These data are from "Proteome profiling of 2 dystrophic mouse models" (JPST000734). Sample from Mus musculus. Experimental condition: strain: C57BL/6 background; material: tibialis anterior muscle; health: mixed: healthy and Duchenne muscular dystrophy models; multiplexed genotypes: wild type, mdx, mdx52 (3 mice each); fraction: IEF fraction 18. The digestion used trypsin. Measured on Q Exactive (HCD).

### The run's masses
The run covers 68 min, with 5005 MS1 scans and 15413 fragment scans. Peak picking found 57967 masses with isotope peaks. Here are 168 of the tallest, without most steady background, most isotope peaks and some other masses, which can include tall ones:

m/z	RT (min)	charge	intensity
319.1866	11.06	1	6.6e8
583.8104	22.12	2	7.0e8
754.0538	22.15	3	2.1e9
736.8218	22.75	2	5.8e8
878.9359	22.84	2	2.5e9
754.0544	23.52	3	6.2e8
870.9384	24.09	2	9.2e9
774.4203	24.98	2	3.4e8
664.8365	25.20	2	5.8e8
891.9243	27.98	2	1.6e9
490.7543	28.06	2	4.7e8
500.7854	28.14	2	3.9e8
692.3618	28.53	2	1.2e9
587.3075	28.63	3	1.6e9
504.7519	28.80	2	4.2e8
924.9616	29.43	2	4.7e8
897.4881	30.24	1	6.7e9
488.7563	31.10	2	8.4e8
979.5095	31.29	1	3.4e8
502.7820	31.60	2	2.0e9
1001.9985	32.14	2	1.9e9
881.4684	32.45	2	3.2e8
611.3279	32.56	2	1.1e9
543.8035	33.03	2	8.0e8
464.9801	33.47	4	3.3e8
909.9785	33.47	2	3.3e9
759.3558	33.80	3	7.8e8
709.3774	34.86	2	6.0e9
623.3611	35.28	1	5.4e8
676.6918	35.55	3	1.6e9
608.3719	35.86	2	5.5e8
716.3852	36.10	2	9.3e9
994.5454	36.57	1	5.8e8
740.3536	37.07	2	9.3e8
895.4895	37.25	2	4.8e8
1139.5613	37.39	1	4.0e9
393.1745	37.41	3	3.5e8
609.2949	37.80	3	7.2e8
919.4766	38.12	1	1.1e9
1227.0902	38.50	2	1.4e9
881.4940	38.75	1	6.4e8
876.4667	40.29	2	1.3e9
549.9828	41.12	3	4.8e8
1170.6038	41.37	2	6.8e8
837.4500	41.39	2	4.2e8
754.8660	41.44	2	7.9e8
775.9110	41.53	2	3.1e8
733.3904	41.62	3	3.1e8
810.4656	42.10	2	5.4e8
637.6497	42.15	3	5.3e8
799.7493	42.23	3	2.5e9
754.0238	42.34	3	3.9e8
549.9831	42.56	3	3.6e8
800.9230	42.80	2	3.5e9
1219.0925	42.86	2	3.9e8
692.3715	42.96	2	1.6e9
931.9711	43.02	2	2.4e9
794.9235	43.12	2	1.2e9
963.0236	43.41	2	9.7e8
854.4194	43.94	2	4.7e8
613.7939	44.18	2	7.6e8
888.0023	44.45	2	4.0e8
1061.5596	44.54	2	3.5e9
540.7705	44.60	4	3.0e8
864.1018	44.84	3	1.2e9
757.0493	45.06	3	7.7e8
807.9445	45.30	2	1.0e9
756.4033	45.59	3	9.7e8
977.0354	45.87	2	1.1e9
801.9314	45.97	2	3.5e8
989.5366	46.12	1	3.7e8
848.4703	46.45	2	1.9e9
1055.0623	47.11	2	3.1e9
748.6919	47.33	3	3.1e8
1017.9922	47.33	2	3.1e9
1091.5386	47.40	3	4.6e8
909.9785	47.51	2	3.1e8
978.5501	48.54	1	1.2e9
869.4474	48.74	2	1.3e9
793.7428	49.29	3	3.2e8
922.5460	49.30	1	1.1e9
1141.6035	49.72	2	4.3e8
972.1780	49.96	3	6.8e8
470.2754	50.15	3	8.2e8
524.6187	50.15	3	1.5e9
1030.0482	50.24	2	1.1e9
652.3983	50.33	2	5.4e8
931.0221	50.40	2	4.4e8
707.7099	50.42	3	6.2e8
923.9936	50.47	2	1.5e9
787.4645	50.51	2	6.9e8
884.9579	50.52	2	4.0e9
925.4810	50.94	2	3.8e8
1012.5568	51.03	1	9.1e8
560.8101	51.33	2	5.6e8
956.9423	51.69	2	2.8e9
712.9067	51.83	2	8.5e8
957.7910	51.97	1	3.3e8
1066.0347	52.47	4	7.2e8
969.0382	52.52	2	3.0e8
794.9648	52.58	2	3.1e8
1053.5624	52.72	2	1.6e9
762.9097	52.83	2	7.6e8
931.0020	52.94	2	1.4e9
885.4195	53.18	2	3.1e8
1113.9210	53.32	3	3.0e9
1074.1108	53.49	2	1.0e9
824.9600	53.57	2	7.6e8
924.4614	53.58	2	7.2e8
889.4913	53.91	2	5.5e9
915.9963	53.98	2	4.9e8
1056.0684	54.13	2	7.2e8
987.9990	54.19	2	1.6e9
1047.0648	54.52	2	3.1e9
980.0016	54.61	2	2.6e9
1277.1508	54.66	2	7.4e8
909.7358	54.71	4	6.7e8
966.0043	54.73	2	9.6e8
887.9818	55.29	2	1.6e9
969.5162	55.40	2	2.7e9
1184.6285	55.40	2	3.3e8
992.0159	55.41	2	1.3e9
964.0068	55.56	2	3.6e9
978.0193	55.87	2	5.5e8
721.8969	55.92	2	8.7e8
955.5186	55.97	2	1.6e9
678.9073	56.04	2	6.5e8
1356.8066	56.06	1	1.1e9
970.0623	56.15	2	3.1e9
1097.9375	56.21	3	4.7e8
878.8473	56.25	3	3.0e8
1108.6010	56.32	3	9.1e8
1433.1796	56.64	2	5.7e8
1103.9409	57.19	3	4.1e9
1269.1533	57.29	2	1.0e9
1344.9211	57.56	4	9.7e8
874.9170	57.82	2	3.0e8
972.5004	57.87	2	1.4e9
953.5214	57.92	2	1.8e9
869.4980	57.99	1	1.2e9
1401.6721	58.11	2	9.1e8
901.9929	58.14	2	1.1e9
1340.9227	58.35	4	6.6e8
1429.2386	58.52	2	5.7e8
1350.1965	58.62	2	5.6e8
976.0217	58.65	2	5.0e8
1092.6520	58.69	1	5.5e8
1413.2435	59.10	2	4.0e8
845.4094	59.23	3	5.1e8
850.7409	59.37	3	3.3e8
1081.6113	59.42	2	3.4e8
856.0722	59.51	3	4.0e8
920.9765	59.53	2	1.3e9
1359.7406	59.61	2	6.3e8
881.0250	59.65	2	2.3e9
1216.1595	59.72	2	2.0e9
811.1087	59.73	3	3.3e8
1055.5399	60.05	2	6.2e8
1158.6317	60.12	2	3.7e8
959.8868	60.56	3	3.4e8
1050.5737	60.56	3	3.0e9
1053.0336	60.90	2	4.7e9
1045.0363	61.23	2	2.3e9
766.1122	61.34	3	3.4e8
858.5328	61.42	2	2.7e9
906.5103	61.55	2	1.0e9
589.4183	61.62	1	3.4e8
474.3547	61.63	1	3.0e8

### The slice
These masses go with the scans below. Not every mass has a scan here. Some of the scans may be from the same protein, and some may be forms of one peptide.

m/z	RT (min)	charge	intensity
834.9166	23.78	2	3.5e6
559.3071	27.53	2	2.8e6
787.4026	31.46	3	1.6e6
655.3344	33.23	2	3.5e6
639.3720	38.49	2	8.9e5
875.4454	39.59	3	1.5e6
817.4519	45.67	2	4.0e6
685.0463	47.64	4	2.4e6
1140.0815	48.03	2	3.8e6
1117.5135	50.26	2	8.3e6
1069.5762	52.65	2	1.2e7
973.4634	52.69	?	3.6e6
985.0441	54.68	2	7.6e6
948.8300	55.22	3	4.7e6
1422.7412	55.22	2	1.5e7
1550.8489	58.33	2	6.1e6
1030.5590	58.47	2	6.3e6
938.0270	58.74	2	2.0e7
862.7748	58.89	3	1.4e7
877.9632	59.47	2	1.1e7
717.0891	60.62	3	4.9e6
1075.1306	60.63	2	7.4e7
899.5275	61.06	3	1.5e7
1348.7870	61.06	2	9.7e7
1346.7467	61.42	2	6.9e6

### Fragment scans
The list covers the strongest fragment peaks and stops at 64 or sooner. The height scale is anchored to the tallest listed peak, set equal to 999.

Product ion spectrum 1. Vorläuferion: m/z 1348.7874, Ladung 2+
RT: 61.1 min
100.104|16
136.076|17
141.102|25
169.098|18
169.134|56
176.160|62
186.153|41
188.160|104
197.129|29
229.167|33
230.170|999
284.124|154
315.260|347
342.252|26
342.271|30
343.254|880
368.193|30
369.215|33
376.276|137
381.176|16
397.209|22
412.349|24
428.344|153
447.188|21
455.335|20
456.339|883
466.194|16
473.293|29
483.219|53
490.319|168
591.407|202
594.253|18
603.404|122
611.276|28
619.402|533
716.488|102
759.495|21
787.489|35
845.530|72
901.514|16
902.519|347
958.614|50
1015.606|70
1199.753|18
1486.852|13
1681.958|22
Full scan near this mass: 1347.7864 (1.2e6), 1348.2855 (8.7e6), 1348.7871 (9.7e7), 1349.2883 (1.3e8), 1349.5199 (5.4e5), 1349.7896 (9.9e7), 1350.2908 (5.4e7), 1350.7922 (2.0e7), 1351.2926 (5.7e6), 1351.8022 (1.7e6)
Hits:
1) [TMT6plex]-LLYPADIPVGNDQLLELLNK[TMT6plex], almost certain, 99%
From: Periostin (Postn, Q62009)
Peak identities: [(230.170, "intact tag"), (456.339, "b(2)+"), (343.254, "b(1)+"), (619.402, "b(3)+"), (315.260, "a(1)+"), (902.519, "b(6)+"), (591.407, "a(3)+"), (490.319, "y(2)+"), (284.124, "int(PAD)"), (428.344, "a(2)+"), (376.276, "y(1)+"), (603.404, "y(3)+"), (716.488, "y(4)+"), (845.530, "y(5)+"), (1015.606, "b(7)+"), (169.134, "int(PV-CO)"), (483.219, "int(PVGND)"), (958.614, "y(6)+"), (787.489, "b(5)+"), (368.193, "int(PVGN)"), (473.293, "y(2)-NH3+"), (197.129, "int(PV)"), (611.276, "int(PVGNDQ)"), (141.102, "int(PA-CO)"), (397.209, "int(PADI)"), (1681.958, "y(13)+"), (447.188, "int(YPAD)"), (759.495, "a(5)+"), (169.098, "int(PA)"), (1199.753, "y(8)+"), (136.076, "imm Y")]

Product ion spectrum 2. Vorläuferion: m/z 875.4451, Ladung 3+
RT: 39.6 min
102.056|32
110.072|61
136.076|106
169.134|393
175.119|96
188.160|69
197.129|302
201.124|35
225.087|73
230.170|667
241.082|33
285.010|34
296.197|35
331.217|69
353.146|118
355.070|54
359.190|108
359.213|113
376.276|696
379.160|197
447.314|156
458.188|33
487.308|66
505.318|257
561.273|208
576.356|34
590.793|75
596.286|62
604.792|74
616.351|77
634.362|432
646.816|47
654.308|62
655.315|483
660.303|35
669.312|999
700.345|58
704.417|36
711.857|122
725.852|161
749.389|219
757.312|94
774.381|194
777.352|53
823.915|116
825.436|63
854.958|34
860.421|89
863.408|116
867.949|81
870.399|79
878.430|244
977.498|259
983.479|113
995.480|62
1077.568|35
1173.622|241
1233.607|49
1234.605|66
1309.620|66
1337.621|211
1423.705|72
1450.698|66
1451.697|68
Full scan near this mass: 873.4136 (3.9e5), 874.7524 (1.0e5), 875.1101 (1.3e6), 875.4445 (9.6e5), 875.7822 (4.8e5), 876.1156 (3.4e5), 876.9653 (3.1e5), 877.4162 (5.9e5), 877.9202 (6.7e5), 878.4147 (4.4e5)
Hits:
1) [TMT6plex]-ESDRYPSGSEIPVVEDEEK[TMT6plex] at M+1, almost certain, 99%
From: Supervillin (Svil, Q8K4L3)
Peak identities: [(669.312, "b(10)++"), (376.276, "y(1)+"), (230.170, "intact tag"), (634.362, "y(3)+"), (169.134, "int(PV-CO)"), (197.129, "int(PV)"), (977.498, "b(6)+"), (505.318, "y(2)+"), (878.430, "y(5)+"), (1173.622, "y(8)+"), (749.389, "y(4)+"), (1337.621, "b(10)+"), (561.273, "b(3)+"), (774.381, "b(12)++"), (725.852, "b(11)++"), (863.408, "b(5)-NH3+"), (823.915, "b(13)++"), (359.213, "b(1)+"), (359.190, "b(4)++"), (136.076, "imm Y"), (860.421, "y(5)-H2O+"), (616.351, "y(3)-H2O+"), (604.792, "b(9)++"), (331.217, "a(1)+"), (1451.697, "b(11)+ iso1"), (487.308, "y(2)-H2O+"), (1309.620, "a(10)+"), (1450.698, "b(11)+"), (995.480, "b(16)++"), (700.345, "b(4)-NH3+"), (296.197, "int(PVV)"), (660.303, "b(10)-H2O++"), (458.188, "int(PSGSE)"), (102.056, "imm E")]

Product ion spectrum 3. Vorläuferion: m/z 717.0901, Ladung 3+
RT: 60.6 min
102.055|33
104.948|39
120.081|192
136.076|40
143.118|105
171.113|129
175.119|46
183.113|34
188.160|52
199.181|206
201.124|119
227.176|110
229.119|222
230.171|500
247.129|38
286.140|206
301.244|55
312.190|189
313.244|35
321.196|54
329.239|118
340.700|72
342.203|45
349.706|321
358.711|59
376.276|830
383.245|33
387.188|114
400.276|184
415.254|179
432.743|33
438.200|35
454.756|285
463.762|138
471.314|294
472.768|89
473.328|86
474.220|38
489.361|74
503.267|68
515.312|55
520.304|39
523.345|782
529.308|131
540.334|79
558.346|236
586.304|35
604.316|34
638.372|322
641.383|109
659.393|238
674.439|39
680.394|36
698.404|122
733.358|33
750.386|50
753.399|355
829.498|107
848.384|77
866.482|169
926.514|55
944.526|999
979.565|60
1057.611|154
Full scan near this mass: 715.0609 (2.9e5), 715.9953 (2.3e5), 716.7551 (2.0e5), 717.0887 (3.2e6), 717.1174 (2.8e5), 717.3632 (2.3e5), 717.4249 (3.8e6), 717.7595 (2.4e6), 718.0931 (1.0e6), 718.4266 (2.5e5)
Hits:
1) [TMT6plex]-VAASTGIDLLLLDDFK[TMT6plex], almost certain, 99%
From: Calcium uniporter protein, mitochondrial (Mcu, Q3UMR5)
Peak identities: [(944.526, "b(8)+"), (376.276, "y(1)+"), (523.345, "y(2)+"), (230.171, "intact tag"), (753.399, "y(4)+"), (638.372, "y(3)+"), (471.314, "b(3)+"), (659.393, "b(5)+"), (558.346, "b(4)+"), (229.119, "int(ID)"), (286.140, "int(GID)"), (199.181, "int(LL-CO)"), (120.081, "imm F"), (400.276, "b(2)+"), (866.482, "y(5)+"), (1057.611, "b(9)+"), (171.113, "int(GI)"), (698.404, "b(6)-H2O+"), (201.124, "int(ID-CO)"), (329.239, "b(1)+"), (387.188, "int(TGID)"), (227.176, "int(LL)"), (641.383, "b(5)-H2O+"), (829.498, "b(7)+"), (143.118, "int(GI-CO)"), (540.334, "b(4)-H2O+"), (979.565, "y(6)+"), (926.514, "b(8)-H2O+"), (301.244, "a(1)+"), (342.203, "int(IDL)")]

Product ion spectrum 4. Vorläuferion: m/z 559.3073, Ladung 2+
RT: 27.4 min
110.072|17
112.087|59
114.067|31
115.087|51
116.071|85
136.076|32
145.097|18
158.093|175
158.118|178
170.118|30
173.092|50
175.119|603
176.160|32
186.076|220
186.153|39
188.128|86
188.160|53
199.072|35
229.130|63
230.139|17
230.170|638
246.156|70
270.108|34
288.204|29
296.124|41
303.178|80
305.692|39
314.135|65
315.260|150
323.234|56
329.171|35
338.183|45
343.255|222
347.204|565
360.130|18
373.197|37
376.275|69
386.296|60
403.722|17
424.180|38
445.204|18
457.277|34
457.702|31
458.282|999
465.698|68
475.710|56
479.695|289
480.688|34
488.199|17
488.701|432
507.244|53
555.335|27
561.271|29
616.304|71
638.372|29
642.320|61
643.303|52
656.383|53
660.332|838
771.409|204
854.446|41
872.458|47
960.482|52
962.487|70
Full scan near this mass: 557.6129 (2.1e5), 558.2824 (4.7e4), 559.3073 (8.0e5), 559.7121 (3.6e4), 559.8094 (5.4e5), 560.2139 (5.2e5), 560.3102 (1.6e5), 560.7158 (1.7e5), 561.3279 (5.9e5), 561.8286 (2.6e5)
Hits:
1) [TMT6plex]-LDPTDTAR, almost certain, 99%
From: Cytosolic iron-sulfur assembly component 3 (Ciao3, Q7TMW6)
Peak identities: [(458.282, "b(2)+"), (660.332, "y(6)+"), (230.170, "intact tag"), (175.119, "y(1)+"), (347.204, "y(3)+"), (343.255, "b(1)+"), (771.409, "b(5)+"), (158.093, "y(1)-NH3+"), (315.260, "a(1)+"), (246.156, "y(2)+"), (314.135, "int(DPT)"), (229.130, "y(2)-NH3+"), (642.320, "y(6)-H2O+"), (112.087, "imm R-NH3"), (656.383, "b(4)+"), (643.303, "y(6)-NH3+"), (173.092, "int(TA)"), (872.458, "b(6)+"), (296.124, "int(DPT-H2O)"), (854.446, "b(6)-H2O+"), (638.372, "b(4)-H2O+"), (555.335, "b(3)+"), (145.097, "int(TA-CO)"), (445.204, "y(4)-NH3+")]

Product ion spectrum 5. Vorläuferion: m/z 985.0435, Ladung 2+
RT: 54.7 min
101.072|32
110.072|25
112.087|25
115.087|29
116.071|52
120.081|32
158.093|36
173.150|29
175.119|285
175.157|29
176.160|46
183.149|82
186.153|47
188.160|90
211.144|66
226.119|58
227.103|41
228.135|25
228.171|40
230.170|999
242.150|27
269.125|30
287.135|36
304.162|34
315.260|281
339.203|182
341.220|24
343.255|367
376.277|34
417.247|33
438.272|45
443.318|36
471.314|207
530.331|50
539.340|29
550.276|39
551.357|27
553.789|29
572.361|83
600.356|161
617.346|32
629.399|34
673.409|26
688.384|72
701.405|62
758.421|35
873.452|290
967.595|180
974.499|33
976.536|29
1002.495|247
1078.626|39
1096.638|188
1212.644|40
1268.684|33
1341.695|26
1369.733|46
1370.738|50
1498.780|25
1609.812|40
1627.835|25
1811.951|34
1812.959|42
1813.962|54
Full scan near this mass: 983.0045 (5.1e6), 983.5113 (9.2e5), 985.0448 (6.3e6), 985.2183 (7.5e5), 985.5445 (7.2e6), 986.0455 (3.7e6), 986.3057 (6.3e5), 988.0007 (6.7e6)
Hits:
1) [TMT6plex]-IQETGDEPLQVLIER, almost certain, 99%
From: A-kinase anchor protein 9 (Akap9, Q70FJ1)
Peak identities: [(230.170, "intact tag"), (343.255, "b(1)+"), (873.452, "b(6)+"), (175.119, "y(1)+"), (315.260, "a(1)+"), (1002.495, "b(7)+"), (471.314, "b(2)+"), (1096.638, "y(9)+"), (339.203, "int(PLQ)"), (967.595, "y(8)+"), (600.356, "b(3)+"), (572.361, "a(3)+"), (183.149, "int(PL-CO)"), (211.144, "int(PL)"), (701.405, "b(4)+"), (1370.738, "y(12)+ iso1"), (530.331, "y(4)+"), (1369.733, "y(12)+"), (438.272, "int(PLQV)"), (227.103, "int(EP)"), (1609.812, "y(14)-NH3+"), (1212.644, "b(9)+"), (1078.626, "y(9)-H2O+"), (287.135, "y(2)-NH3+"), (158.093, "y(1)-NH3+"), (443.318, "a(2)+"), (758.421, "b(5)+"), (304.162, "y(2)+"), (629.399, "y(5)+"), (417.247, "y(3)+"), (974.499, "a(7)+"), (1268.684, "y(11)+"), (101.072, "imm Q"), (976.536, "prec-NH3++"), (551.357, "int(PLQVL)"), (242.150, "int(LQ)"), (673.409, "a(4)+"), (112.087, "imm R-NH3"), (1498.780, "y(13)+"), (228.135, "int(QV)"), (341.220, "int(LQV)")]

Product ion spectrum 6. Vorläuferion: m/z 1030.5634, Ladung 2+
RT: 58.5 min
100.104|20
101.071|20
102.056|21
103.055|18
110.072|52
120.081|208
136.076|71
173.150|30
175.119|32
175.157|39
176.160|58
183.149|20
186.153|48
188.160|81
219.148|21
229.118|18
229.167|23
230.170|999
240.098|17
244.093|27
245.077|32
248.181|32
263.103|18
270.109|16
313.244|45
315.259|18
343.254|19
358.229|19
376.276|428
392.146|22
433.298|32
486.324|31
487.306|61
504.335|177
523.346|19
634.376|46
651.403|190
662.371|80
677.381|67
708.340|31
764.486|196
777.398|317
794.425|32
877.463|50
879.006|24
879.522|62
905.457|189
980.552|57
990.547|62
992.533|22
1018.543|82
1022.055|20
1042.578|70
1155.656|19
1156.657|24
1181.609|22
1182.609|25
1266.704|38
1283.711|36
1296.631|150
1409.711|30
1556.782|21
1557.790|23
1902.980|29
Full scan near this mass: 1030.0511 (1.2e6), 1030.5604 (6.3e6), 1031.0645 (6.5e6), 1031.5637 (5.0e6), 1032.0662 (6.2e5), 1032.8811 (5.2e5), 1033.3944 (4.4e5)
Hits:
1) [TMT6plex]-GFK[Succinyl]DQIYDIFQK[TMT6plex], highly likely, 90%
From: Eukaryotic initiation factor 4A-I (Eif4a1, P60843)
Peak identities: [(230.170, "intact tag"), (376.276, "y(1)+"), (777.398, "b(4)+"), (120.081, "imm F"), (764.486, "y(4)+"), (651.403, "y(3)+"), (905.457, "b(5)+"), (504.335, "y(2)+"), (1296.631, "b(8)+"), (1018.543, "b(6)+"), (662.371, "b(3)+"), (136.076, "imm Y"), (1042.578, "y(6)+"), (990.547, "a(6)+"), (879.522, "y(5)+"), (487.306, "y(2)-NH3+"), (877.463, "a(5)+"), (634.376, "a(3)+"), (1266.704, "y(8)-NH3+"), (1283.711, "y(8)+"), (486.324, "y(2)-H2O+"), (1409.711, "b(9)+"), (244.093, "int(DQ)"), (1182.609, "b(7)+ iso1"), (1156.657, "y(7)+ iso1"), (1557.790, "b(10)+ iso1"), (1181.609, "b(7)+"), (1556.782, "b(10)+"), (1022.055, "prec-NH3++"), (101.071, "imm Q"), (1155.656, "y(7)+"), (229.118, "int(DI)")]

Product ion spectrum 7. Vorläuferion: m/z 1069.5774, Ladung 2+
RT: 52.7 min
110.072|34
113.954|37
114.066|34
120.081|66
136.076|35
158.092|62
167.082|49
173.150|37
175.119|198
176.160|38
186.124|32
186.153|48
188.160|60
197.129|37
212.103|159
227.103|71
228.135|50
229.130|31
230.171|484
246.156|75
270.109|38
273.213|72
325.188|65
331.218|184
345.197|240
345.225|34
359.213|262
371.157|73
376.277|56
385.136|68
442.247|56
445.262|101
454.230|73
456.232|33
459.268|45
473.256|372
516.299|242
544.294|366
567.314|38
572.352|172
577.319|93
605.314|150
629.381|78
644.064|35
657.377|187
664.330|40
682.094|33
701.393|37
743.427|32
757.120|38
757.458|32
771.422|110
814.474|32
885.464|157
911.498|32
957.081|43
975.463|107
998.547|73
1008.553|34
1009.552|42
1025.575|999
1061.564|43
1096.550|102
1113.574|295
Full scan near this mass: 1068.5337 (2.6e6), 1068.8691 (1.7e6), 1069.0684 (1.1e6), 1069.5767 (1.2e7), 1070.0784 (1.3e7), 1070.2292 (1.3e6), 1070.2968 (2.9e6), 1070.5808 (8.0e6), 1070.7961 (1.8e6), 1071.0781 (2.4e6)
Hits:
1) [TMT6plex]-ENALNNLDPNIELNVAR, almost certain, 99%
From: Dystrobrevin alpha (Dtna, Q9D2N4)
Peak identities: [(1025.575, "y(9)+"), (230.171, "intact tag"), (473.256, "b(2)+"), (544.294, "b(3)+"), (1113.574, "b(8)+"), (359.213, "b(1)+"), (516.299, "a(3)+"), (175.119, "y(1)+"), (657.377, "b(4)+"), (331.218, "a(1)+"), (572.352, "y(5)+"), (212.103, "int(PN)"), (885.464, "b(6)+"), (771.422, "b(5)+"), (1096.550, "b(8)-NH3+"), (445.262, "a(2)+"), (629.381, "a(4)+"), (246.156, "y(2)+"), (454.230, "int(PNIE)"), (998.547, "b(7)+"), (325.188, "int(PNI)"), (158.092, "y(1)-NH3+"), (228.135, "int(LN)"), (459.268, "y(4)+"), (1009.552, "y(9)-NH3+ iso1"), (567.314, "int(PNIEL)"), (701.393, "y(6)+"), (345.225, "y(3)+"), (1008.553, "y(9)-NH3+"), (456.232, "b(2)-NH3+"), (743.427, "a(5)+"), (814.474, "y(7)+"), (911.498, "y(8)-NH3+"), (229.130, "y(2)-NH3+")]

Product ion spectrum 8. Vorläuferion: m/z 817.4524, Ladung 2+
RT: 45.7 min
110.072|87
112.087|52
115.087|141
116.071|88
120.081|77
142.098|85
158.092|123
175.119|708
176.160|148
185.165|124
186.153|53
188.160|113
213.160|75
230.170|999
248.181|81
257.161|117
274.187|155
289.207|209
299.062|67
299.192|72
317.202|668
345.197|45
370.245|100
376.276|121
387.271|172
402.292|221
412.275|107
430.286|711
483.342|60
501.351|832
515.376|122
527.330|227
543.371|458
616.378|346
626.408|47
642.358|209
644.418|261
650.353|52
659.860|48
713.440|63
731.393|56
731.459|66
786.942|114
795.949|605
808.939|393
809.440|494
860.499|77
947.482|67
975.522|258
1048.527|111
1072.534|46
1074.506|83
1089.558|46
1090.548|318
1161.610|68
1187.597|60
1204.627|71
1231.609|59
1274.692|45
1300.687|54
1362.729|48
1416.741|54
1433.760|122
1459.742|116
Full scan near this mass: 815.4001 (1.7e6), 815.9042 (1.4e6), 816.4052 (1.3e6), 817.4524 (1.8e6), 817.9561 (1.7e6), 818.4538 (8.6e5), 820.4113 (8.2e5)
Hits:
1) [TMT6plex]-SLLTSEDDR[Deamidated]LVR, highly likely, 90%
From: Supervillin (Svil, Q8K4L3)
Peak identities: [(230.170, "intact tag"), (430.286, "b(2)+"), (175.119, "y(1)+"), (317.202, "b(1)+"), (809.440, "prec-NH3++ iso1"), (543.371, "b(3)+"), (808.939, "prec-NH3++"), (1090.548, "b(8)+"), (644.418, "b(4)+"), (975.522, "b(7)+"), (527.330, "y(4)-NH3+"), (402.292, "a(2)+"), (642.358, "y(5)-NH3+"), (289.207, "a(1)+"), (387.271, "y(3)+"), (274.187, "y(2)+"), (185.165, "int(LV-CO)"), (158.092, "y(1)-NH3+"), (515.376, "a(3)+"), (257.161, "y(2)-NH3+"), (412.275, "b(2)-H2O+"), (370.245, "y(3)-NH3+"), (1074.506, "y(9)-NH3+"), (860.499, "b(6)+"), (213.160, "int(LV)"), (1204.627, "y(10)+"), (713.440, "b(5)-H2O+"), (1187.597, "y(10)-NH3+"), (1300.687, "y(11)-NH3+"), (650.353, "y(11)-H2O++"), (112.087, "imm R-NH3"), (626.408, "b(4)-H2O+"), (1072.534, "b(8)-H2O+")]

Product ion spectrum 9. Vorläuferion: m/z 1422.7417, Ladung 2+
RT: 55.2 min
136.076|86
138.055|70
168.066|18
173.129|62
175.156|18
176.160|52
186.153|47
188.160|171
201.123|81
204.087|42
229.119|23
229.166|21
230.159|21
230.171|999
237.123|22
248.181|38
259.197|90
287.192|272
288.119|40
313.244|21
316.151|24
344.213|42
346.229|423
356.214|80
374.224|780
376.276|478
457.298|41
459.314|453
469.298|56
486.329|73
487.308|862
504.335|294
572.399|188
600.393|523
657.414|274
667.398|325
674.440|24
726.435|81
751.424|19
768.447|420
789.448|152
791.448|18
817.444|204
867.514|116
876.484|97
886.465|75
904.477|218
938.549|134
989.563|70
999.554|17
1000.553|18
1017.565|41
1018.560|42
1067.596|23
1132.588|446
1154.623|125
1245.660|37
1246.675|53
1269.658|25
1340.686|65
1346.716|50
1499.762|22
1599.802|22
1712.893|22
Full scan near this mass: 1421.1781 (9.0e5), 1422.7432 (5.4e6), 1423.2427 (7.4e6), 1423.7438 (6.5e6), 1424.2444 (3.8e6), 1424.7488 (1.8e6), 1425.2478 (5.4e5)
Hits:
1) [TMT6plex]-GSLLGC[Carbamidomethyl]SIDITSAADSEAVTYQK[TMT6plex], almost certain, 99%
From: Calpain-2 catalytic subunit (Capn2, O08529)
Peak identities: [(230.171, "intact tag"), (487.308, "b(3)+"), (374.224, "b(2)+"), (600.393, "b(4)+"), (376.276, "y(1)+"), (459.314, "a(3)+"), (1132.588, "b(9)+"), (346.229, "a(2)+"), (768.447, "y(4)+"), (667.398, "y(3)+"), (504.335, "y(2)+"), (657.414, "b(5)+"), (287.192, "b(1)+"), (904.477, "b(7)+"), (817.444, "b(6)+"), (572.399, "a(4)+"), (789.448, "a(6)+"), (938.549, "y(6)+"), (1154.623, "y(8)+"), (867.514, "y(5)+"), (876.484, "a(7)+"), (259.197, "a(1)+"), (136.076, "imm Y"), (201.123, "int(SL)"), (356.214, "b(2)-H2O+"), (886.465, "b(7)-H2O+"), (989.563, "a(8)+"), (1340.686, "y(10)+"), (173.129, "int(SL-CO)"), (469.298, "b(3)-H2O+"), (1346.716, "b(11)+"), (1018.560, "b(8)+ iso1"), (1017.565, "b(8)+"), (288.119, "int(SEA)"), (1269.658, "y(9)+"), (316.151, "int(SID)"), (229.119, "int(ID)"), (1067.596, "y(7)+"), (1712.893, "y(14)+"), (1599.802, "y(13)+"), (751.424, "y(4)-NH3+"), (1000.553, "b(8)-H2O+ iso1"), (999.554, "b(8)-H2O+")]

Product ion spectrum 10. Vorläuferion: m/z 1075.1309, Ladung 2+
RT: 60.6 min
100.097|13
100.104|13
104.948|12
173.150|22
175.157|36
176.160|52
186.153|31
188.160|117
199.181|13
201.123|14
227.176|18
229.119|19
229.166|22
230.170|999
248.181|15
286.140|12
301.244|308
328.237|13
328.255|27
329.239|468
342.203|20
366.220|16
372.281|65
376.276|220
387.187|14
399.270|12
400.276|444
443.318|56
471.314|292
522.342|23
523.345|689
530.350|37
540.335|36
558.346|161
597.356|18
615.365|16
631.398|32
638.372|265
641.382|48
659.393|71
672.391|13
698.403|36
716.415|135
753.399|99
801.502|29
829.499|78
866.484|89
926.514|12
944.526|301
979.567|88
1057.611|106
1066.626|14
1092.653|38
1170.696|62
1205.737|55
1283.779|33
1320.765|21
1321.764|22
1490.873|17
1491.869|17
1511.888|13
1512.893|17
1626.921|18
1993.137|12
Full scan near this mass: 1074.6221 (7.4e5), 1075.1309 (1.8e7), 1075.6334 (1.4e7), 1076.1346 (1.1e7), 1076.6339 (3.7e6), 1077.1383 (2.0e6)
Same neutral mass as scan 3, in a different charge state and at about the same time. Recurring here: scan 3's b(8)+, b(9)+, y(1)+, y(2)+, y(3)+, y(4)+, y(5)+ and y(6)+.
Hits:
1) [TMT6plex]-VAASTGIDLLLLDDFK[TMT6plex], almost certain, 99%
From: Calcium uniporter protein, mitochondrial (Mcu, Q3UMR5)
Peak identities: [(230.170, "intact tag"), (523.345, "y(2)+"), (329.239, "b(1)+"), (400.276, "b(2)+"), (301.244, "a(1)+"), (944.526, "b(8)+"), (471.314, "b(3)+"), (638.372, "y(3)+"), (376.276, "y(1)+"), (558.346, "b(4)+"), (716.415, "b(6)+"), (1057.611, "b(9)+"), (753.399, "y(4)+"), (866.484, "y(5)+"), (979.567, "y(6)+"), (829.499, "b(7)+"), (659.393, "b(5)+"), (372.281, "a(2)+"), (1170.696, "b(10)+"), (443.318, "a(3)+"), (1205.737, "y(8)+"), (641.382, "b(5)-H2O+"), (1092.653, "y(7)+"), (530.350, "a(4)+"), (698.403, "b(6)-H2O+"), (540.335, "b(4)-H2O+"), (1283.779, "b(11)+"), (631.398, "a(5)+"), (801.502, "a(7)+"), (1321.764, "y(9)+ iso1"), (1320.765, "y(9)+"), (342.203, "int(IDL)"), (229.119, "int(ID)"), (1626.921, "b(14)+"), (227.176, "int(LL)"), (1491.869, "y(11)+ iso1"), (1512.893, "b(13)+ iso1"), (1490.873, "y(11)+"), (201.123, "int(ID-CO)"), (387.187, "int(TGID)"), (1066.626, "prec-NH3++"), (1511.888, "b(13)+"), (199.181, "int(LL-CO)"), (926.514, "b(8)-H2O+"), (286.140, "int(GID)")]

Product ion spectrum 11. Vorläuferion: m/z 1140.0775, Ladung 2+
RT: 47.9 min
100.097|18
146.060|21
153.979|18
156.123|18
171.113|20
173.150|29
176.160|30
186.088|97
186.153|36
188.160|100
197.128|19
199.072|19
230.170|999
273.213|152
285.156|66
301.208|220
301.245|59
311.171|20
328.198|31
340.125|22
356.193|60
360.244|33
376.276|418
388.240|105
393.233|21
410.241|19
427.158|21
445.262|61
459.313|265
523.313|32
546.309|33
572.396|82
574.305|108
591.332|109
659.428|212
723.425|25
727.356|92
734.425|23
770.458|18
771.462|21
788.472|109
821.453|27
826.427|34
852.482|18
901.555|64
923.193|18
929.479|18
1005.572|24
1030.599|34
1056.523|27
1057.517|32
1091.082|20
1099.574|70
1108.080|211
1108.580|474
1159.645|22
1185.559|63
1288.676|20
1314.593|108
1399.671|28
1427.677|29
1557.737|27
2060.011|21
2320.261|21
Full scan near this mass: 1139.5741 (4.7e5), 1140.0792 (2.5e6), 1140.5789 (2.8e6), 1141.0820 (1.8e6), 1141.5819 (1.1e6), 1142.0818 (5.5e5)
Hits:
1) [TMT6plex]-ASGEH[Oxidation]VTEEEIESLM[Oxidation]K[TMT6plex], more likely than not, 75%
From: Troponin C, skeletal muscle (Tnnc2, P20801), if the peptide is right
Peak identities: [(230.170, "intact tag"), (1108.580, "prec-CH4SO++ iso1"), (376.276, "y(1)+"), (459.313, "y(2)-CH4SO+"), (301.208, "b(1)+"), (659.428, "y(4)-CH4SO+"), (1108.080, "prec-CH4SO++"), (273.213, "a(1)+"), (788.472, "y(5)-CH4SO+"), (1314.593, "b(10)+"), (574.305, "b(4)+"), (388.240, "b(2)+"), (727.356, "b(5)+"), (572.396, "y(3)-CH4SO+"), (901.555, "y(6)-CH4SO+"), (1185.559, "b(9)+"), (445.262, "b(3)+"), (1030.599, "y(7)-CH4SO+"), (826.427, "b(6)+"), (360.244, "a(2)+"), (546.309, "a(4)+"), (1057.517, "b(8)+ iso1"), (523.313, "y(2)+"), (1427.677, "b(11)+"), (1056.523, "b(8)+"), (723.425, "y(4)+"), (1159.645, "y(8)-CH4SO+"), (340.125, "int(GEH[Oxidation])"), (427.158, "int(SGEH[Oxidation])")]

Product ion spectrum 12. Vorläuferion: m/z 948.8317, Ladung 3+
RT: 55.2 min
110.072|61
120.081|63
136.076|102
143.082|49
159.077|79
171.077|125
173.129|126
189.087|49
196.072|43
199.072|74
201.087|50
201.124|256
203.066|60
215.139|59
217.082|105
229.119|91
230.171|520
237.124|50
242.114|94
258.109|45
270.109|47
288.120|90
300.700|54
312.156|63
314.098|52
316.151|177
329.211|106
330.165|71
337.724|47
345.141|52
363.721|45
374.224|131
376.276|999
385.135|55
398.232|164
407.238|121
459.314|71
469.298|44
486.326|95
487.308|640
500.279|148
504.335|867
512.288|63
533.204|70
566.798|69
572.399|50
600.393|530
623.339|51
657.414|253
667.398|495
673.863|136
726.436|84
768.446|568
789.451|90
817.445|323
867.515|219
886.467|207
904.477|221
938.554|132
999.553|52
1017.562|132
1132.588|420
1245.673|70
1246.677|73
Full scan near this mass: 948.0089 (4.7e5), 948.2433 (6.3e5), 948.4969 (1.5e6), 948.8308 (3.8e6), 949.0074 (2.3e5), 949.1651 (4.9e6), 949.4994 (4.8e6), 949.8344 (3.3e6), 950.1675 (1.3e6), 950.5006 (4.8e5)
The same neutral mass as scan 9, in a different charge state and at about the same time. Shared peaks include scan 9's b(8)+, b(9)+, y(1)+, y(2)+, y(3)+, y(4)+, y(5)+ and y(6)+.
Hits:
1) [TMT6plex]-GSLLGC[Carbamidomethyl]SIDITSAADSEAVTYQK[TMT6plex], almost certain, 99%
From: Calpain-2 catalytic subunit (Capn2, O08529)
Peak identities: [(376.276, "y(1)+"), (504.335, "y(2)+"), (487.308, "b(3)+"), (768.446, "y(4)+"), (600.393, "b(4)+"), (230.171, "intact tag"), (667.398, "y(3)+"), (1132.588, "b(9)+"), (817.445, "b(6)+"), (201.124, "int(SL)"), (657.414, "b(5)+"), (904.477, "b(7)+"), (867.515, "y(5)+"), (886.467, "b(7)-H2O+"), (316.151, "int(SID)"), (1017.562, "b(8)+"), (938.554, "y(6)+"), (374.224, "b(2)+"), (173.129, "int(SL-CO)"), (171.077, "int(TS-H2O)"), (217.082, "int(SE)"), (136.076, "imm Y"), (486.326, "y(2)-H2O+"), (229.119, "int(ID)"), (288.120, "int(SEA)"), (789.451, "a(6)+"), (159.077, "int(SA)"), (199.072, "int(SE-H2O)"), (1246.677, "b(10)+ iso1"), (330.165, "int(DIT)"), (459.314, "a(3)+"), (1245.673, "b(10)+"), (312.156, "int(DIT-H2O)"), (203.066, "int(DS)"), (215.139, "int(IT)"), (345.141, "int(SAAD)"), (999.553, "b(8)-H2O+"), (572.399, "a(4)+"), (201.087, "int(EA)"), (143.082, "int(AA)"), (189.087, "int(TS)"), (270.109, "int(SEA-H2O)"), (258.109, "int(AAD)"), (469.298, "b(3)-H2O+")]

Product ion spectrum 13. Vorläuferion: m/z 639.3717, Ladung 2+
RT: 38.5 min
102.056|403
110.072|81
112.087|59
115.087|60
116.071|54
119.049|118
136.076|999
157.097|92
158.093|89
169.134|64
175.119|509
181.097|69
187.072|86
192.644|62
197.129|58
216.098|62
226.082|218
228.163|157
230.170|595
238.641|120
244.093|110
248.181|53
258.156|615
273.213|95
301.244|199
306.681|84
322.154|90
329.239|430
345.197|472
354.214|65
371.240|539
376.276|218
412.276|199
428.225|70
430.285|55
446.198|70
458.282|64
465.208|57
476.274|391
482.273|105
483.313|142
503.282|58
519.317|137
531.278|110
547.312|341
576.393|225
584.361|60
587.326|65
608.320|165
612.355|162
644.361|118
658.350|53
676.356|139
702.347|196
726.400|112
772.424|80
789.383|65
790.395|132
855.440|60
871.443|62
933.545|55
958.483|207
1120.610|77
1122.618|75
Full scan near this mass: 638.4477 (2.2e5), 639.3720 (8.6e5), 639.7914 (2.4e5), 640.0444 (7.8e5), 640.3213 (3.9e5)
Hits:
1) [TMT6plex]-DIEDSIK[TMT6plex], highly likely, 90%
From: Annexin A3 (Anxa3, O35639)
Peak identities: [(230.170, "intact tag"), (345.197, "b(1)+"), (102.056, "imm E"), (576.393, "y(3)+"), (376.276, "y(1)+"), (702.347, "b(4)+"), (789.383, "b(5)+"), (587.326, "b(3)+"), (458.282, "b(2)+"), (933.545, "y(6)+"), (430.285, "a(2)+")]

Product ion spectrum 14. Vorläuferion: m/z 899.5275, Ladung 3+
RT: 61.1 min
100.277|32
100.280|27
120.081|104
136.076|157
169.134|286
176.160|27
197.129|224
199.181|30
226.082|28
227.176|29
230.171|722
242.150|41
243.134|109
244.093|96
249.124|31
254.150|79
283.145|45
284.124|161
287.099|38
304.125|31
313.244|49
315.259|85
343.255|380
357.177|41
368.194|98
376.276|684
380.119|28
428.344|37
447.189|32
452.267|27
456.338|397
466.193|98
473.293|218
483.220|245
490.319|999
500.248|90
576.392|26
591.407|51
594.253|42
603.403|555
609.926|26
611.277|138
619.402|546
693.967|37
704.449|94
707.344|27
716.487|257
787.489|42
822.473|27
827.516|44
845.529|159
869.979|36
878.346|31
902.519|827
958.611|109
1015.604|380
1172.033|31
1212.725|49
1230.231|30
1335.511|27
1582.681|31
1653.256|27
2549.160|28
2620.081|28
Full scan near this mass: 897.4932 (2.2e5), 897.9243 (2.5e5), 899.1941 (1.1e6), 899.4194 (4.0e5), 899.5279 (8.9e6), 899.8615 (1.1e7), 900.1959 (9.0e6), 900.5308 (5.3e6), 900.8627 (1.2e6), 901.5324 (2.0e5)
The same neutral mass as scan 1, at another charge and at about the same time. Shared peaks include scan 1's b(6)+, b(7)+, y(1)+, y(2)+, y(3)+, y(4)+, y(5)+ and y(6)+.
Hits:
1) [TMT6plex]-LLYPADIPVGNDQLLELLNK[TMT6plex], almost certain, 99%
From: Periostin (Postn, Q62009)
Peak identities: [(490.319, "y(2)+"), (902.519, "b(6)+"), (230.171, "intact tag"), (376.276, "y(1)+"), (603.403, "y(3)+"), (619.402, "b(3)+"), (456.338, "b(2)+"), (343.255, "b(1)+"), (1015.604, "b(7)+"), (169.134, "int(PV-CO)"), (716.487, "y(4)+"), (483.220, "int(PVGND)"), (197.129, "int(PV)"), (473.293, "y(2)-NH3+"), (284.124, "int(PAD)"), (845.529, "y(5)+"), (136.076, "imm Y"), (611.277, "int(PVGNDQ)"), (958.611, "y(6)+"), (243.134, "int(LE)"), (368.194, "int(PVGN)"), (244.093, "int(DQ)"), (315.259, "a(1)+"), (254.150, "int(PVG)"), (591.407, "a(3)+"), (827.516, "y(5)-H2O+"), (787.489, "b(5)+"), (357.177, "int(DQL)"), (242.150, "int(QL)"), (287.099, "int(GND)"), (428.344, "a(2)+"), (447.189, "int(YPAD)"), (199.181, "int(LL-CO)"), (227.176, "int(LL)")]

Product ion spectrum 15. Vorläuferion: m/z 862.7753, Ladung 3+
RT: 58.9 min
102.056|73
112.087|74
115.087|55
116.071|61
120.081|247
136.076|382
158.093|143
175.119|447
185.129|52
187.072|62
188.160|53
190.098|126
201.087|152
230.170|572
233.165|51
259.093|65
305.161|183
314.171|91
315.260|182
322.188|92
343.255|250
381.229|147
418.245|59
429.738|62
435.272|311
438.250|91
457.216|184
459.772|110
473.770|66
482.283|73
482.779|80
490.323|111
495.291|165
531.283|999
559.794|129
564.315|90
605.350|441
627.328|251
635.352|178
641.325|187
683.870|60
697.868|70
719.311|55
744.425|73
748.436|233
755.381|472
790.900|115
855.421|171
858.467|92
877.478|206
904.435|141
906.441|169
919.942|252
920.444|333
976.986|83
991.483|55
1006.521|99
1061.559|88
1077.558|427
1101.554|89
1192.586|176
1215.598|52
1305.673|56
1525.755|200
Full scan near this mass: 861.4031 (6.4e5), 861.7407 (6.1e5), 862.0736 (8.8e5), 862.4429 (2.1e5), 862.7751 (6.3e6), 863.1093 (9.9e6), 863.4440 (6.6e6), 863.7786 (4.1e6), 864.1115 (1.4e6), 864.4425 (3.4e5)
Hits:
1) [TMT6plex]-IFDRNADGYIDAEELAEIFR, almost certain, 99%
From: Troponin C, skeletal muscle (Tnnc2, P20801)
Peak identities: [(531.283, "b(7)++"), (230.170, "intact tag"), (755.381, "b(11)++"), (175.119, "y(1)+"), (605.350, "b(3)+"), (1077.558, "y(9)+"), (136.076, "imm Y"), (920.444, "b(14)++ iso1"), (435.272, "y(3)+"), (919.942, "b(14)++"), (343.255, "b(1)+"), (120.081, "imm F"), (748.436, "y(6)+"), (877.478, "y(7)+"), (1525.755, "y(13)+"), (641.325, "b(9)++"), (457.216, "int(DRNA)"), (305.161, "y(2)-NH3+"), (315.260, "a(1)+"), (635.352, "y(5)+"), (1192.586, "y(10)+"), (855.421, "b(13)++"), (201.087, "int(AE)"), (381.229, "b(4)++"), (158.093, "y(1)-NH3+"), (904.435, "y(16)-H2O++"), (559.794, "b(8)++"), (790.900, "b(12)++"), (490.323, "b(2)+"), (1006.521, "y(8)+"), (322.188, "y(2)+"), (858.467, "b(5)-NH3+"), (314.171, "int(ELA)"), (438.250, "b(5)++"), (564.315, "y(4)+"), (1101.554, "b(8)-NH3+"), (1061.559, "b(7)+"), (112.087, "imm R-NH3"), (744.425, "b(4)-NH3+"), (102.056, "imm E"), (697.868, "b(10)++"), (473.770, "b(6)++"), (259.093, "int(EE)"), (429.738, "b(5)-NH3++"), (187.072, "int(AD)"), (418.245, "y(3)-NH3+"), (1305.673, "y(11)+"), (991.483, "y(17)++"), (185.129, "int(LA)")]

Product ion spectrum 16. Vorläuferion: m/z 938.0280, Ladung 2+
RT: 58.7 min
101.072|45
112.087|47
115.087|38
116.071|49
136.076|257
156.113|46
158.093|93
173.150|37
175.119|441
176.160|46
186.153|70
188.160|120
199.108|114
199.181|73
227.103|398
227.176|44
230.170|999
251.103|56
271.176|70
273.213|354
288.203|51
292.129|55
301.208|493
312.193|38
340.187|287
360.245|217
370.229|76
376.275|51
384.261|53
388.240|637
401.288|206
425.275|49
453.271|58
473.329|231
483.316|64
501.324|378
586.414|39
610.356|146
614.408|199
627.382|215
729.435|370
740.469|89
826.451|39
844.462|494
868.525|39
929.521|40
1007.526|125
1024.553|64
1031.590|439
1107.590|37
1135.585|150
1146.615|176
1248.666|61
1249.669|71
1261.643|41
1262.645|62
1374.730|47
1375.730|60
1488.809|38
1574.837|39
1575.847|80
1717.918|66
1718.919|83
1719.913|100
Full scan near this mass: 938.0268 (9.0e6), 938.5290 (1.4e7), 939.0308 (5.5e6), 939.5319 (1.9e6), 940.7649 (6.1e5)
Hits:
1) [TMT6plex]-ASLLDDYQLPEILR, almost certain, 99%
From: ATP-dependent DNA/RNA helicase DHX36 (Dhx36, Q8VHK9)
Peak identities: [(230.170, "intact tag"), (388.240, "b(2)+"), (844.462, "b(6)+"), (301.208, "b(1)+"), (175.119, "y(1)+"), (1031.590, "y(8)+"), (227.103, "int(PE)"), (501.324, "b(3)+"), (729.435, "b(5)+"), (273.213, "a(1)+"), (340.187, "int(LPE)"), (136.076, "imm Y"), (473.329, "a(3)+"), (360.245, "a(2)+"), (627.382, "y(5)+"), (401.288, "y(3)+"), (614.408, "b(4)+"), (1146.615, "y(9)+"), (1135.585, "b(8)+"), (610.356, "y(5)-NH3+"), (1007.526, "b(7)+"), (199.108, "int(PE-CO)"), (158.093, "y(1)-NH3+"), (740.469, "y(6)+"), (370.229, "b(2)-H2O+"), (199.181, "int(LL-CO)"), (1249.669, "b(9)+ iso1"), (271.176, "y(2)-NH3+"), (483.316, "b(3)-H2O+"), (1262.645, "y(10)+ iso1"), (1248.666, "b(9)+"), (1375.730, "y(11)+ iso1"), (453.271, "int(LPEI)"), (292.129, "int(YQ)"), (384.261, "y(3)-NH3+"), (288.203, "y(2)+"), (112.087, "imm R-NH3"), (1374.730, "y(11)+"), (101.072, "imm Q"), (227.176, "int(LL)"), (1261.643, "y(10)+"), (929.521, "prec-NH3++"), (586.414, "a(4)+"), (826.451, "b(6)-H2O+"), (1574.837, "y(13)+"), (868.525, "y(7)+"), (1107.590, "a(8)+")]

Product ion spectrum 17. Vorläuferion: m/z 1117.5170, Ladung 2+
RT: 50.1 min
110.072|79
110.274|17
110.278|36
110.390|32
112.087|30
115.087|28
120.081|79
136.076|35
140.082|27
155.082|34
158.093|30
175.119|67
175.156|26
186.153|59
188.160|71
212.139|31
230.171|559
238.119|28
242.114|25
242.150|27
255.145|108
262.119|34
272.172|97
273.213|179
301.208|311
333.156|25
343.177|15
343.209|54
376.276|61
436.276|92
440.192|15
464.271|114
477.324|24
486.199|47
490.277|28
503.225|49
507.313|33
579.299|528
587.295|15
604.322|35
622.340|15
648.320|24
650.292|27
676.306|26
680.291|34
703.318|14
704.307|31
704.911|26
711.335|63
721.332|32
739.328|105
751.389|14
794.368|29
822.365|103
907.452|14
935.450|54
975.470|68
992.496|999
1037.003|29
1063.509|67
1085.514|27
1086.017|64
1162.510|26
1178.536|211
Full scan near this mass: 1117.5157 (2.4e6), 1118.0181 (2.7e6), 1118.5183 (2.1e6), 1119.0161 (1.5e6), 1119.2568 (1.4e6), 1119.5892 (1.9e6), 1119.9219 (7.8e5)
Hits:
1) [TMT6plex]-AYDC[Carbamidomethyl]M[Oxidation]LQDPGSFNFAPR, almost certain, 99%
From: Supervillin (Svil, Q8K4L3)
Peak identities: [(992.496, "y(9)+"), (230.171, "intact tag"), (579.299, "b(3)+"), (301.208, "b(1)+"), (1178.536, "b(8)-CH4SO+"), (273.213, "a(1)+"), (464.271, "b(2)+"), (255.145, "y(2)-NH3+"), (739.328, "b(4)+"), (822.365, "b(5)-CH4SO+"), (272.172, "y(2)+"), (436.276, "a(2)+"), (120.081, "imm F"), (975.470, "y(9)-NH3+"), (175.119, "y(1)+"), (1063.509, "b(7)-CH4SO+"), (1086.017, "prec-CH4SO++ iso1"), (711.335, "a(4)+"), (935.450, "b(6)-CH4SO+"), (343.209, "y(3)+"), (503.225, "int(PGSFN)"), (136.076, "imm Y"), (604.322, "y(5)+"), (262.119, "int(FN)"), (155.082, "int(PG)"), (158.093, "y(1)-NH3+"), (112.087, "imm R-NH3"), (490.277, "y(4)+"), (650.292, "int(PGSFNF)"), (1085.514, "prec-CH4SO++"), (242.150, "int(LQ)"), (333.156, "int(NFA)"), (242.114, "int(PGS)"), (587.295, "y(5)-NH3+"), (751.389, "y(6)+")]

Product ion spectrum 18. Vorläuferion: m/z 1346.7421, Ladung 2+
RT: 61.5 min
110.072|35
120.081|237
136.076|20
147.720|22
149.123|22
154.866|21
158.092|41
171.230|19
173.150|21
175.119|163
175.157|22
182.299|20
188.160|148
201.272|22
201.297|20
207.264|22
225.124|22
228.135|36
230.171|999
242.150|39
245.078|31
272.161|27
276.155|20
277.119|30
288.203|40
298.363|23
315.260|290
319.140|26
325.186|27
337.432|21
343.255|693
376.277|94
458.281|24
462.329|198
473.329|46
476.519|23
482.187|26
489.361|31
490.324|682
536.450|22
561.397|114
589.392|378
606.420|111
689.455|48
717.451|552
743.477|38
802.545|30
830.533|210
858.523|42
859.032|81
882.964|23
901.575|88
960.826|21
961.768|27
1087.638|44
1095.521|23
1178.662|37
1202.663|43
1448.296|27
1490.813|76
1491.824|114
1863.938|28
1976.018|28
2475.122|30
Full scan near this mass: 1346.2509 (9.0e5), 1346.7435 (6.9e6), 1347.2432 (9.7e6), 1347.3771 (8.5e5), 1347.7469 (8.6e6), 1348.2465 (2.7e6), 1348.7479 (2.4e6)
Hits:
1) [TMT6plex]-LFVQLAGEDAEISAFELQTILR, almost certain, 99%
From: Calpain-2 catalytic subunit (Capn2, O08529)
Peak identities: [(230.171, "intact tag"), (343.255, "b(1)+"), (490.324, "b(2)+"), (717.451, "b(4)+"), (589.392, "b(3)+"), (315.260, "a(1)+"), (120.081, "imm F"), (830.533, "b(5)+"), (462.329, "a(2)+"), (175.119, "y(1)+"), (1491.824, "y(13)+ iso1"), (561.397, "a(3)+"), (901.575, "b(6)+"), (1490.813, "y(13)+"), (689.455, "a(4)+"), (1087.638, "b(8)+"), (1202.663, "b(9)+"), (158.092, "y(1)-NH3+"), (288.203, "y(2)+"), (242.150, "int(QL)"), (743.477, "y(6)+"), (228.135, "int(VQ)"), (245.078, "int(ED)"), (277.119, "int(FE)"), (802.545, "a(5)+"), (272.161, "int(ISA)")]

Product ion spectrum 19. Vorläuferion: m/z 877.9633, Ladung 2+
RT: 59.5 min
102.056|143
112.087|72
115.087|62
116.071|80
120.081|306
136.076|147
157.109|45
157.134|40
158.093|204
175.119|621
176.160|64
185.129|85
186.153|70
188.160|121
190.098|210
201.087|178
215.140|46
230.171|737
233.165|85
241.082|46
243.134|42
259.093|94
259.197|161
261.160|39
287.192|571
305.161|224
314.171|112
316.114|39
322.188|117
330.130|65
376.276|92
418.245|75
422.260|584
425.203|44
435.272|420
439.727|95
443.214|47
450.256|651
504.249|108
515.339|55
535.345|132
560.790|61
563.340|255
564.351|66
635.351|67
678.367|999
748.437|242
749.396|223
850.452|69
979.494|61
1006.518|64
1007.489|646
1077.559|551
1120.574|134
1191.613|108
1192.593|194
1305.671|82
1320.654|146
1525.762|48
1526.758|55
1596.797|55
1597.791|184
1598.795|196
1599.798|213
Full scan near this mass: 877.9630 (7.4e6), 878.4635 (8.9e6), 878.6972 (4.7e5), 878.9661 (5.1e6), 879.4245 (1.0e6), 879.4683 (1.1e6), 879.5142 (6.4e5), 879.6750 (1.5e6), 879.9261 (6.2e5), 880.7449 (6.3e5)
Compared with scan 15, this peptide measures about 831.39 Da lighter. Shared peaks include scan 15's y(2)+, y(3)+, y(5)+, y(6)+, y(8)+, y(9)+, y(10)+ and y(11)+.
Hits:
1) [TMT6plex]-GYIDAEELAEIFR, almost certain, 99%
From: Troponin C, skeletal muscle (Tnnc2, P20801)
Peak identities: [(678.367, "b(4)+"), (230.171, "intact tag"), (450.256, "b(2)+"), (1007.489, "b(7)+"), (175.119, "y(1)+"), (422.260, "a(2)+"), (287.192, "b(1)+"), (1077.559, "y(9)+"), (435.272, "y(3)+"), (120.081, "imm F"), (563.340, "b(3)+"), (748.437, "y(6)+"), (305.161, "y(2)-NH3+"), (158.093, "y(1)-NH3+"), (1192.593, "y(10)+"), (201.087, "int(AE)"), (259.197, "a(1)+"), (136.076, "imm Y"), (1320.654, "b(10)+"), (102.056, "imm E"), (1120.574, "b(8)+"), (535.345, "a(3)+"), (322.188, "y(2)+"), (314.171, "int(ELA)"), (1191.613, "b(9)+"), (259.093, "int(EE)"), (185.129, "int(LA)"), (233.165, "int(IF-CO)"), (1305.671, "y(11)+"), (418.245, "y(3)-NH3+"), (112.087, "imm R-NH3"), (635.351, "y(5)+"), (330.130, "int(AEE)"), (1006.518, "y(8)+"), (979.494, "a(7)+"), (443.214, "int(AEEL)"), (241.082, "int(EE-H2O)"), (215.140, "int(EL-CO)"), (157.109, "y(1)-H2O+"), (243.134, "int(EL)"), (157.134, "int(LA-CO)"), (316.114, "int(DAE)"), (261.160, "int(IF)")]

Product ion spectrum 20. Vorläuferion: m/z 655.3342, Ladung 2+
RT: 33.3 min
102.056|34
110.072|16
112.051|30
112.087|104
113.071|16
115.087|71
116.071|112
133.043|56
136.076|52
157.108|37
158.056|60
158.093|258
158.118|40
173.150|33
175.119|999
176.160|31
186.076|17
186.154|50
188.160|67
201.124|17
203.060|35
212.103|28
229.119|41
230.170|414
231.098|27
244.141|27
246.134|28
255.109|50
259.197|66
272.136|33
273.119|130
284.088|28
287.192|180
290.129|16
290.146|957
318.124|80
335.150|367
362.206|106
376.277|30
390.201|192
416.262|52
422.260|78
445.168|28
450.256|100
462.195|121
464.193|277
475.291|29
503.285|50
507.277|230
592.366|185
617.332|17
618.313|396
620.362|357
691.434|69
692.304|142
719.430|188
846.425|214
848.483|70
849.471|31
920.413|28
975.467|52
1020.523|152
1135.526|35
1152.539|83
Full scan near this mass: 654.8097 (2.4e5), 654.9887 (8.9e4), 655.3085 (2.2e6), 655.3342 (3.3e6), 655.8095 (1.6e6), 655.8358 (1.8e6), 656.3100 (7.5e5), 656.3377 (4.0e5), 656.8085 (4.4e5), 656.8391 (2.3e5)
Hits:
1) [TMT6plex]-GYGLVEGDDR, almost certain, 99%
From: Supervillin (Svil, Q8K4L3)
Peak identities: [(175.119, "y(1)+"), (290.146, "y(2)+"), (230.170, "intact tag"), (620.362, "b(4)+"), (158.093, "y(1)-NH3+"), (507.277, "b(3)+"), (719.430, "b(5)+"), (592.366, "a(4)+"), (287.192, "b(1)+"), (1020.523, "b(8)+"), (273.119, "y(2)-NH3+"), (462.195, "y(4)+"), (112.087, "imm R-NH3"), (450.256, "b(2)+"), (422.260, "a(2)+"), (691.434, "a(5)+"), (259.197, "a(1)+"), (136.076, "imm Y"), (229.119, "int(VE)"), (157.108, "y(1)-H2O+"), (102.056, "imm E"), (272.136, "y(2)-H2O+"), (445.168, "y(4)-NH3+"), (201.124, "int(VE-CO)")]
Likely co-fragmented peptide: [TMT6plex]-C[Carbamidomethyl]IDIDEC[Carbamidomethyl]R, 2+, precursor 655.31. Ions: y(2)+ 335.150, y(3)+ 464.193, b(2)+ 503.285, b(3)+ 618.313, y(5)+ 692.304, b(5)+ 846.425, y(7)+ 920.413, b(6)+ 975.467

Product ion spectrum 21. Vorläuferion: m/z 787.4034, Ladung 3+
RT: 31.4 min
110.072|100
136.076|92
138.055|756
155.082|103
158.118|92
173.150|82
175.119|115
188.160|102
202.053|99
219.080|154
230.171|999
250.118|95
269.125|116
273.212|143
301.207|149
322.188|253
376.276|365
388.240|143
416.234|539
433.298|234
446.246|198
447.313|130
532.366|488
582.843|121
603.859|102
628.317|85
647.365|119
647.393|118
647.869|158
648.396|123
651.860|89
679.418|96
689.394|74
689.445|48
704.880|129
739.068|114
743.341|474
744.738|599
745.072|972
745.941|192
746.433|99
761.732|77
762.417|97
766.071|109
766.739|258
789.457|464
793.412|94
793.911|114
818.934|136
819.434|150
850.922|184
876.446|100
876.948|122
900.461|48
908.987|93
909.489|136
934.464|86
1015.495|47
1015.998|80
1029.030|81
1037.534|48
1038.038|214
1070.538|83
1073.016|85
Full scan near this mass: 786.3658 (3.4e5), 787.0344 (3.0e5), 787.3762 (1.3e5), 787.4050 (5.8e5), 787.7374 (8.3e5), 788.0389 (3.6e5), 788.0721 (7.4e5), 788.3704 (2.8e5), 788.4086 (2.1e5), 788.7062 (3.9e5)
Hits:
1) [TMT6plex]-ADM[Oxidation]EDLM[Oxidation]SSK[TMT6plex]DDVGK[TMT6plex], almost certain, 99%
From: Myosin-10 (Myh10, Q61879)
Peak identities: [(230.171, "intact tag"), (416.234, "b(2)+"), (532.366, "y(3)+"), (743.341, "b(5)-CH4SO+"), (376.276, "y(1)+"), (433.298, "y(2)+"), (301.207, "b(1)+"), (273.212, "a(1)+"), (388.240, "a(2)+"), (647.393, "y(4)+"), (766.071, "prec-CH4SO+++"), (603.859, "y(7)++"), (762.417, "y(5)+"), (628.317, "b(4)-CH4SO+")]

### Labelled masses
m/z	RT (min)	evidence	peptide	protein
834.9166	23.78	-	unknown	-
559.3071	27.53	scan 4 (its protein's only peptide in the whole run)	[TMT6plex]-LDPTDTAR	Ciao3 (rests on one peptide)
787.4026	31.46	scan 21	[TMT6plex]-ADM[Oxidation]EDLM[Oxidation]SSK[TMT6plex]DDVGK[TMT6plex]	Myh10
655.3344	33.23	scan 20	[TMT6plex]-GYGLVEGDDR	Svil
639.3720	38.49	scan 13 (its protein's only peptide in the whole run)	[TMT6plex]-DIEDSIK[TMT6plex]	Anxa3 (rests on one peptide)
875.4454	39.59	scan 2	[TMT6plex]-ESDRYPSGSEIPVVEDEEK[TMT6plex] at M+1	Svil
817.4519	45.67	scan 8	[TMT6plex]-SLLTSEDDR[Deamidated]LVR	Svil
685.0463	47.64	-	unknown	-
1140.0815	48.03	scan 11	[TMT6plex]-ASGEH[Oxidation]VTEEEIESLM[Oxidation]K[TMT6plex] (uncertain)	Tnnc2, if the peptide is right
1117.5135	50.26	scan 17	[TMT6plex]-AYDC[Carbamidomethyl]M[Oxidation]LQDPGSFNFAPR	Svil
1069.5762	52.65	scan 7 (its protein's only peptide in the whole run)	[TMT6plex]-ENALNNLDPNIELNVAR	Dtna (rests on one peptide)
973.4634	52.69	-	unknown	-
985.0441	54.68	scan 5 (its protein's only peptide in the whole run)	[TMT6plex]-IQETGDEPLQVLIER	Akap9 (rests on one peptide)
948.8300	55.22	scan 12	[TMT6plex]-GSLLGC[Carbamidomethyl]SIDITSAADSEAVTYQK[TMT6plex]	Capn2
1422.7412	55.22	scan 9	[TMT6plex]-GSLLGC[Carbamidomethyl]SIDITSAADSEAVTYQK[TMT6plex]	Capn2
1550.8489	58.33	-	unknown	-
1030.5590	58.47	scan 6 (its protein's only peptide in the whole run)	[TMT6plex]-GFK[Succinyl]DQIYDIFQK[TMT6plex]	Eif4a1 (rests on one peptide)
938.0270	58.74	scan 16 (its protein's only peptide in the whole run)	[TMT6plex]-ASLLDDYQLPEILR	Dhx36 (rests on one peptide)
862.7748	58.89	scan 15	[TMT6plex]-IFDRNADGYIDAEELAEIFR	Tnnc2
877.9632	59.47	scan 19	[TMT6plex]-GYIDAEELAEIFR	Tnnc2
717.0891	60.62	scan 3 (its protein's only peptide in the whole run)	[TMT6plex]-VAASTGIDLLLLDDFK[TMT6plex]	Mcu (rests on one peptide)
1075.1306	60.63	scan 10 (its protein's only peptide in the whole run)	[TMT6plex]-VAASTGIDLLLLDDFK[TMT6plex]	Mcu (rests on one peptide)
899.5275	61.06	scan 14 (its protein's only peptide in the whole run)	[TMT6plex]-LLYPADIPVGNDQLLELLNK[TMT6plex]	Postn (rests on one peptide)
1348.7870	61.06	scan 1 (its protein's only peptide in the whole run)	[TMT6plex]-LLYPADIPVGNDQLLELLNK[TMT6plex]	Postn (rests on one peptide)
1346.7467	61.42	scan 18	[TMT6plex]-LFVQLAGEDAEISAFELQTILR	Capn2

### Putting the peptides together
- Scans 2, 8, 17 and 20: 4 peptides of Supervillin (Svil, Q8K4L3). These scans cover residues 422-433, 626-644, 1691-1700 and 1942-1958 of its 2170 residues.
- Scans 9, 12 and 18: 2 peptides of Calpain-2 catalytic subunit (Capn2, O08529). These scans cover residues 235-257 and 537-558 of its 700 residues.
- Scans 15 and 19: 2 peptides of Troponin C, skeletal muscle (Tnnc2, P20801). These scans cover residues 102-121 of its 160 residues. Scan 11 may belong here too.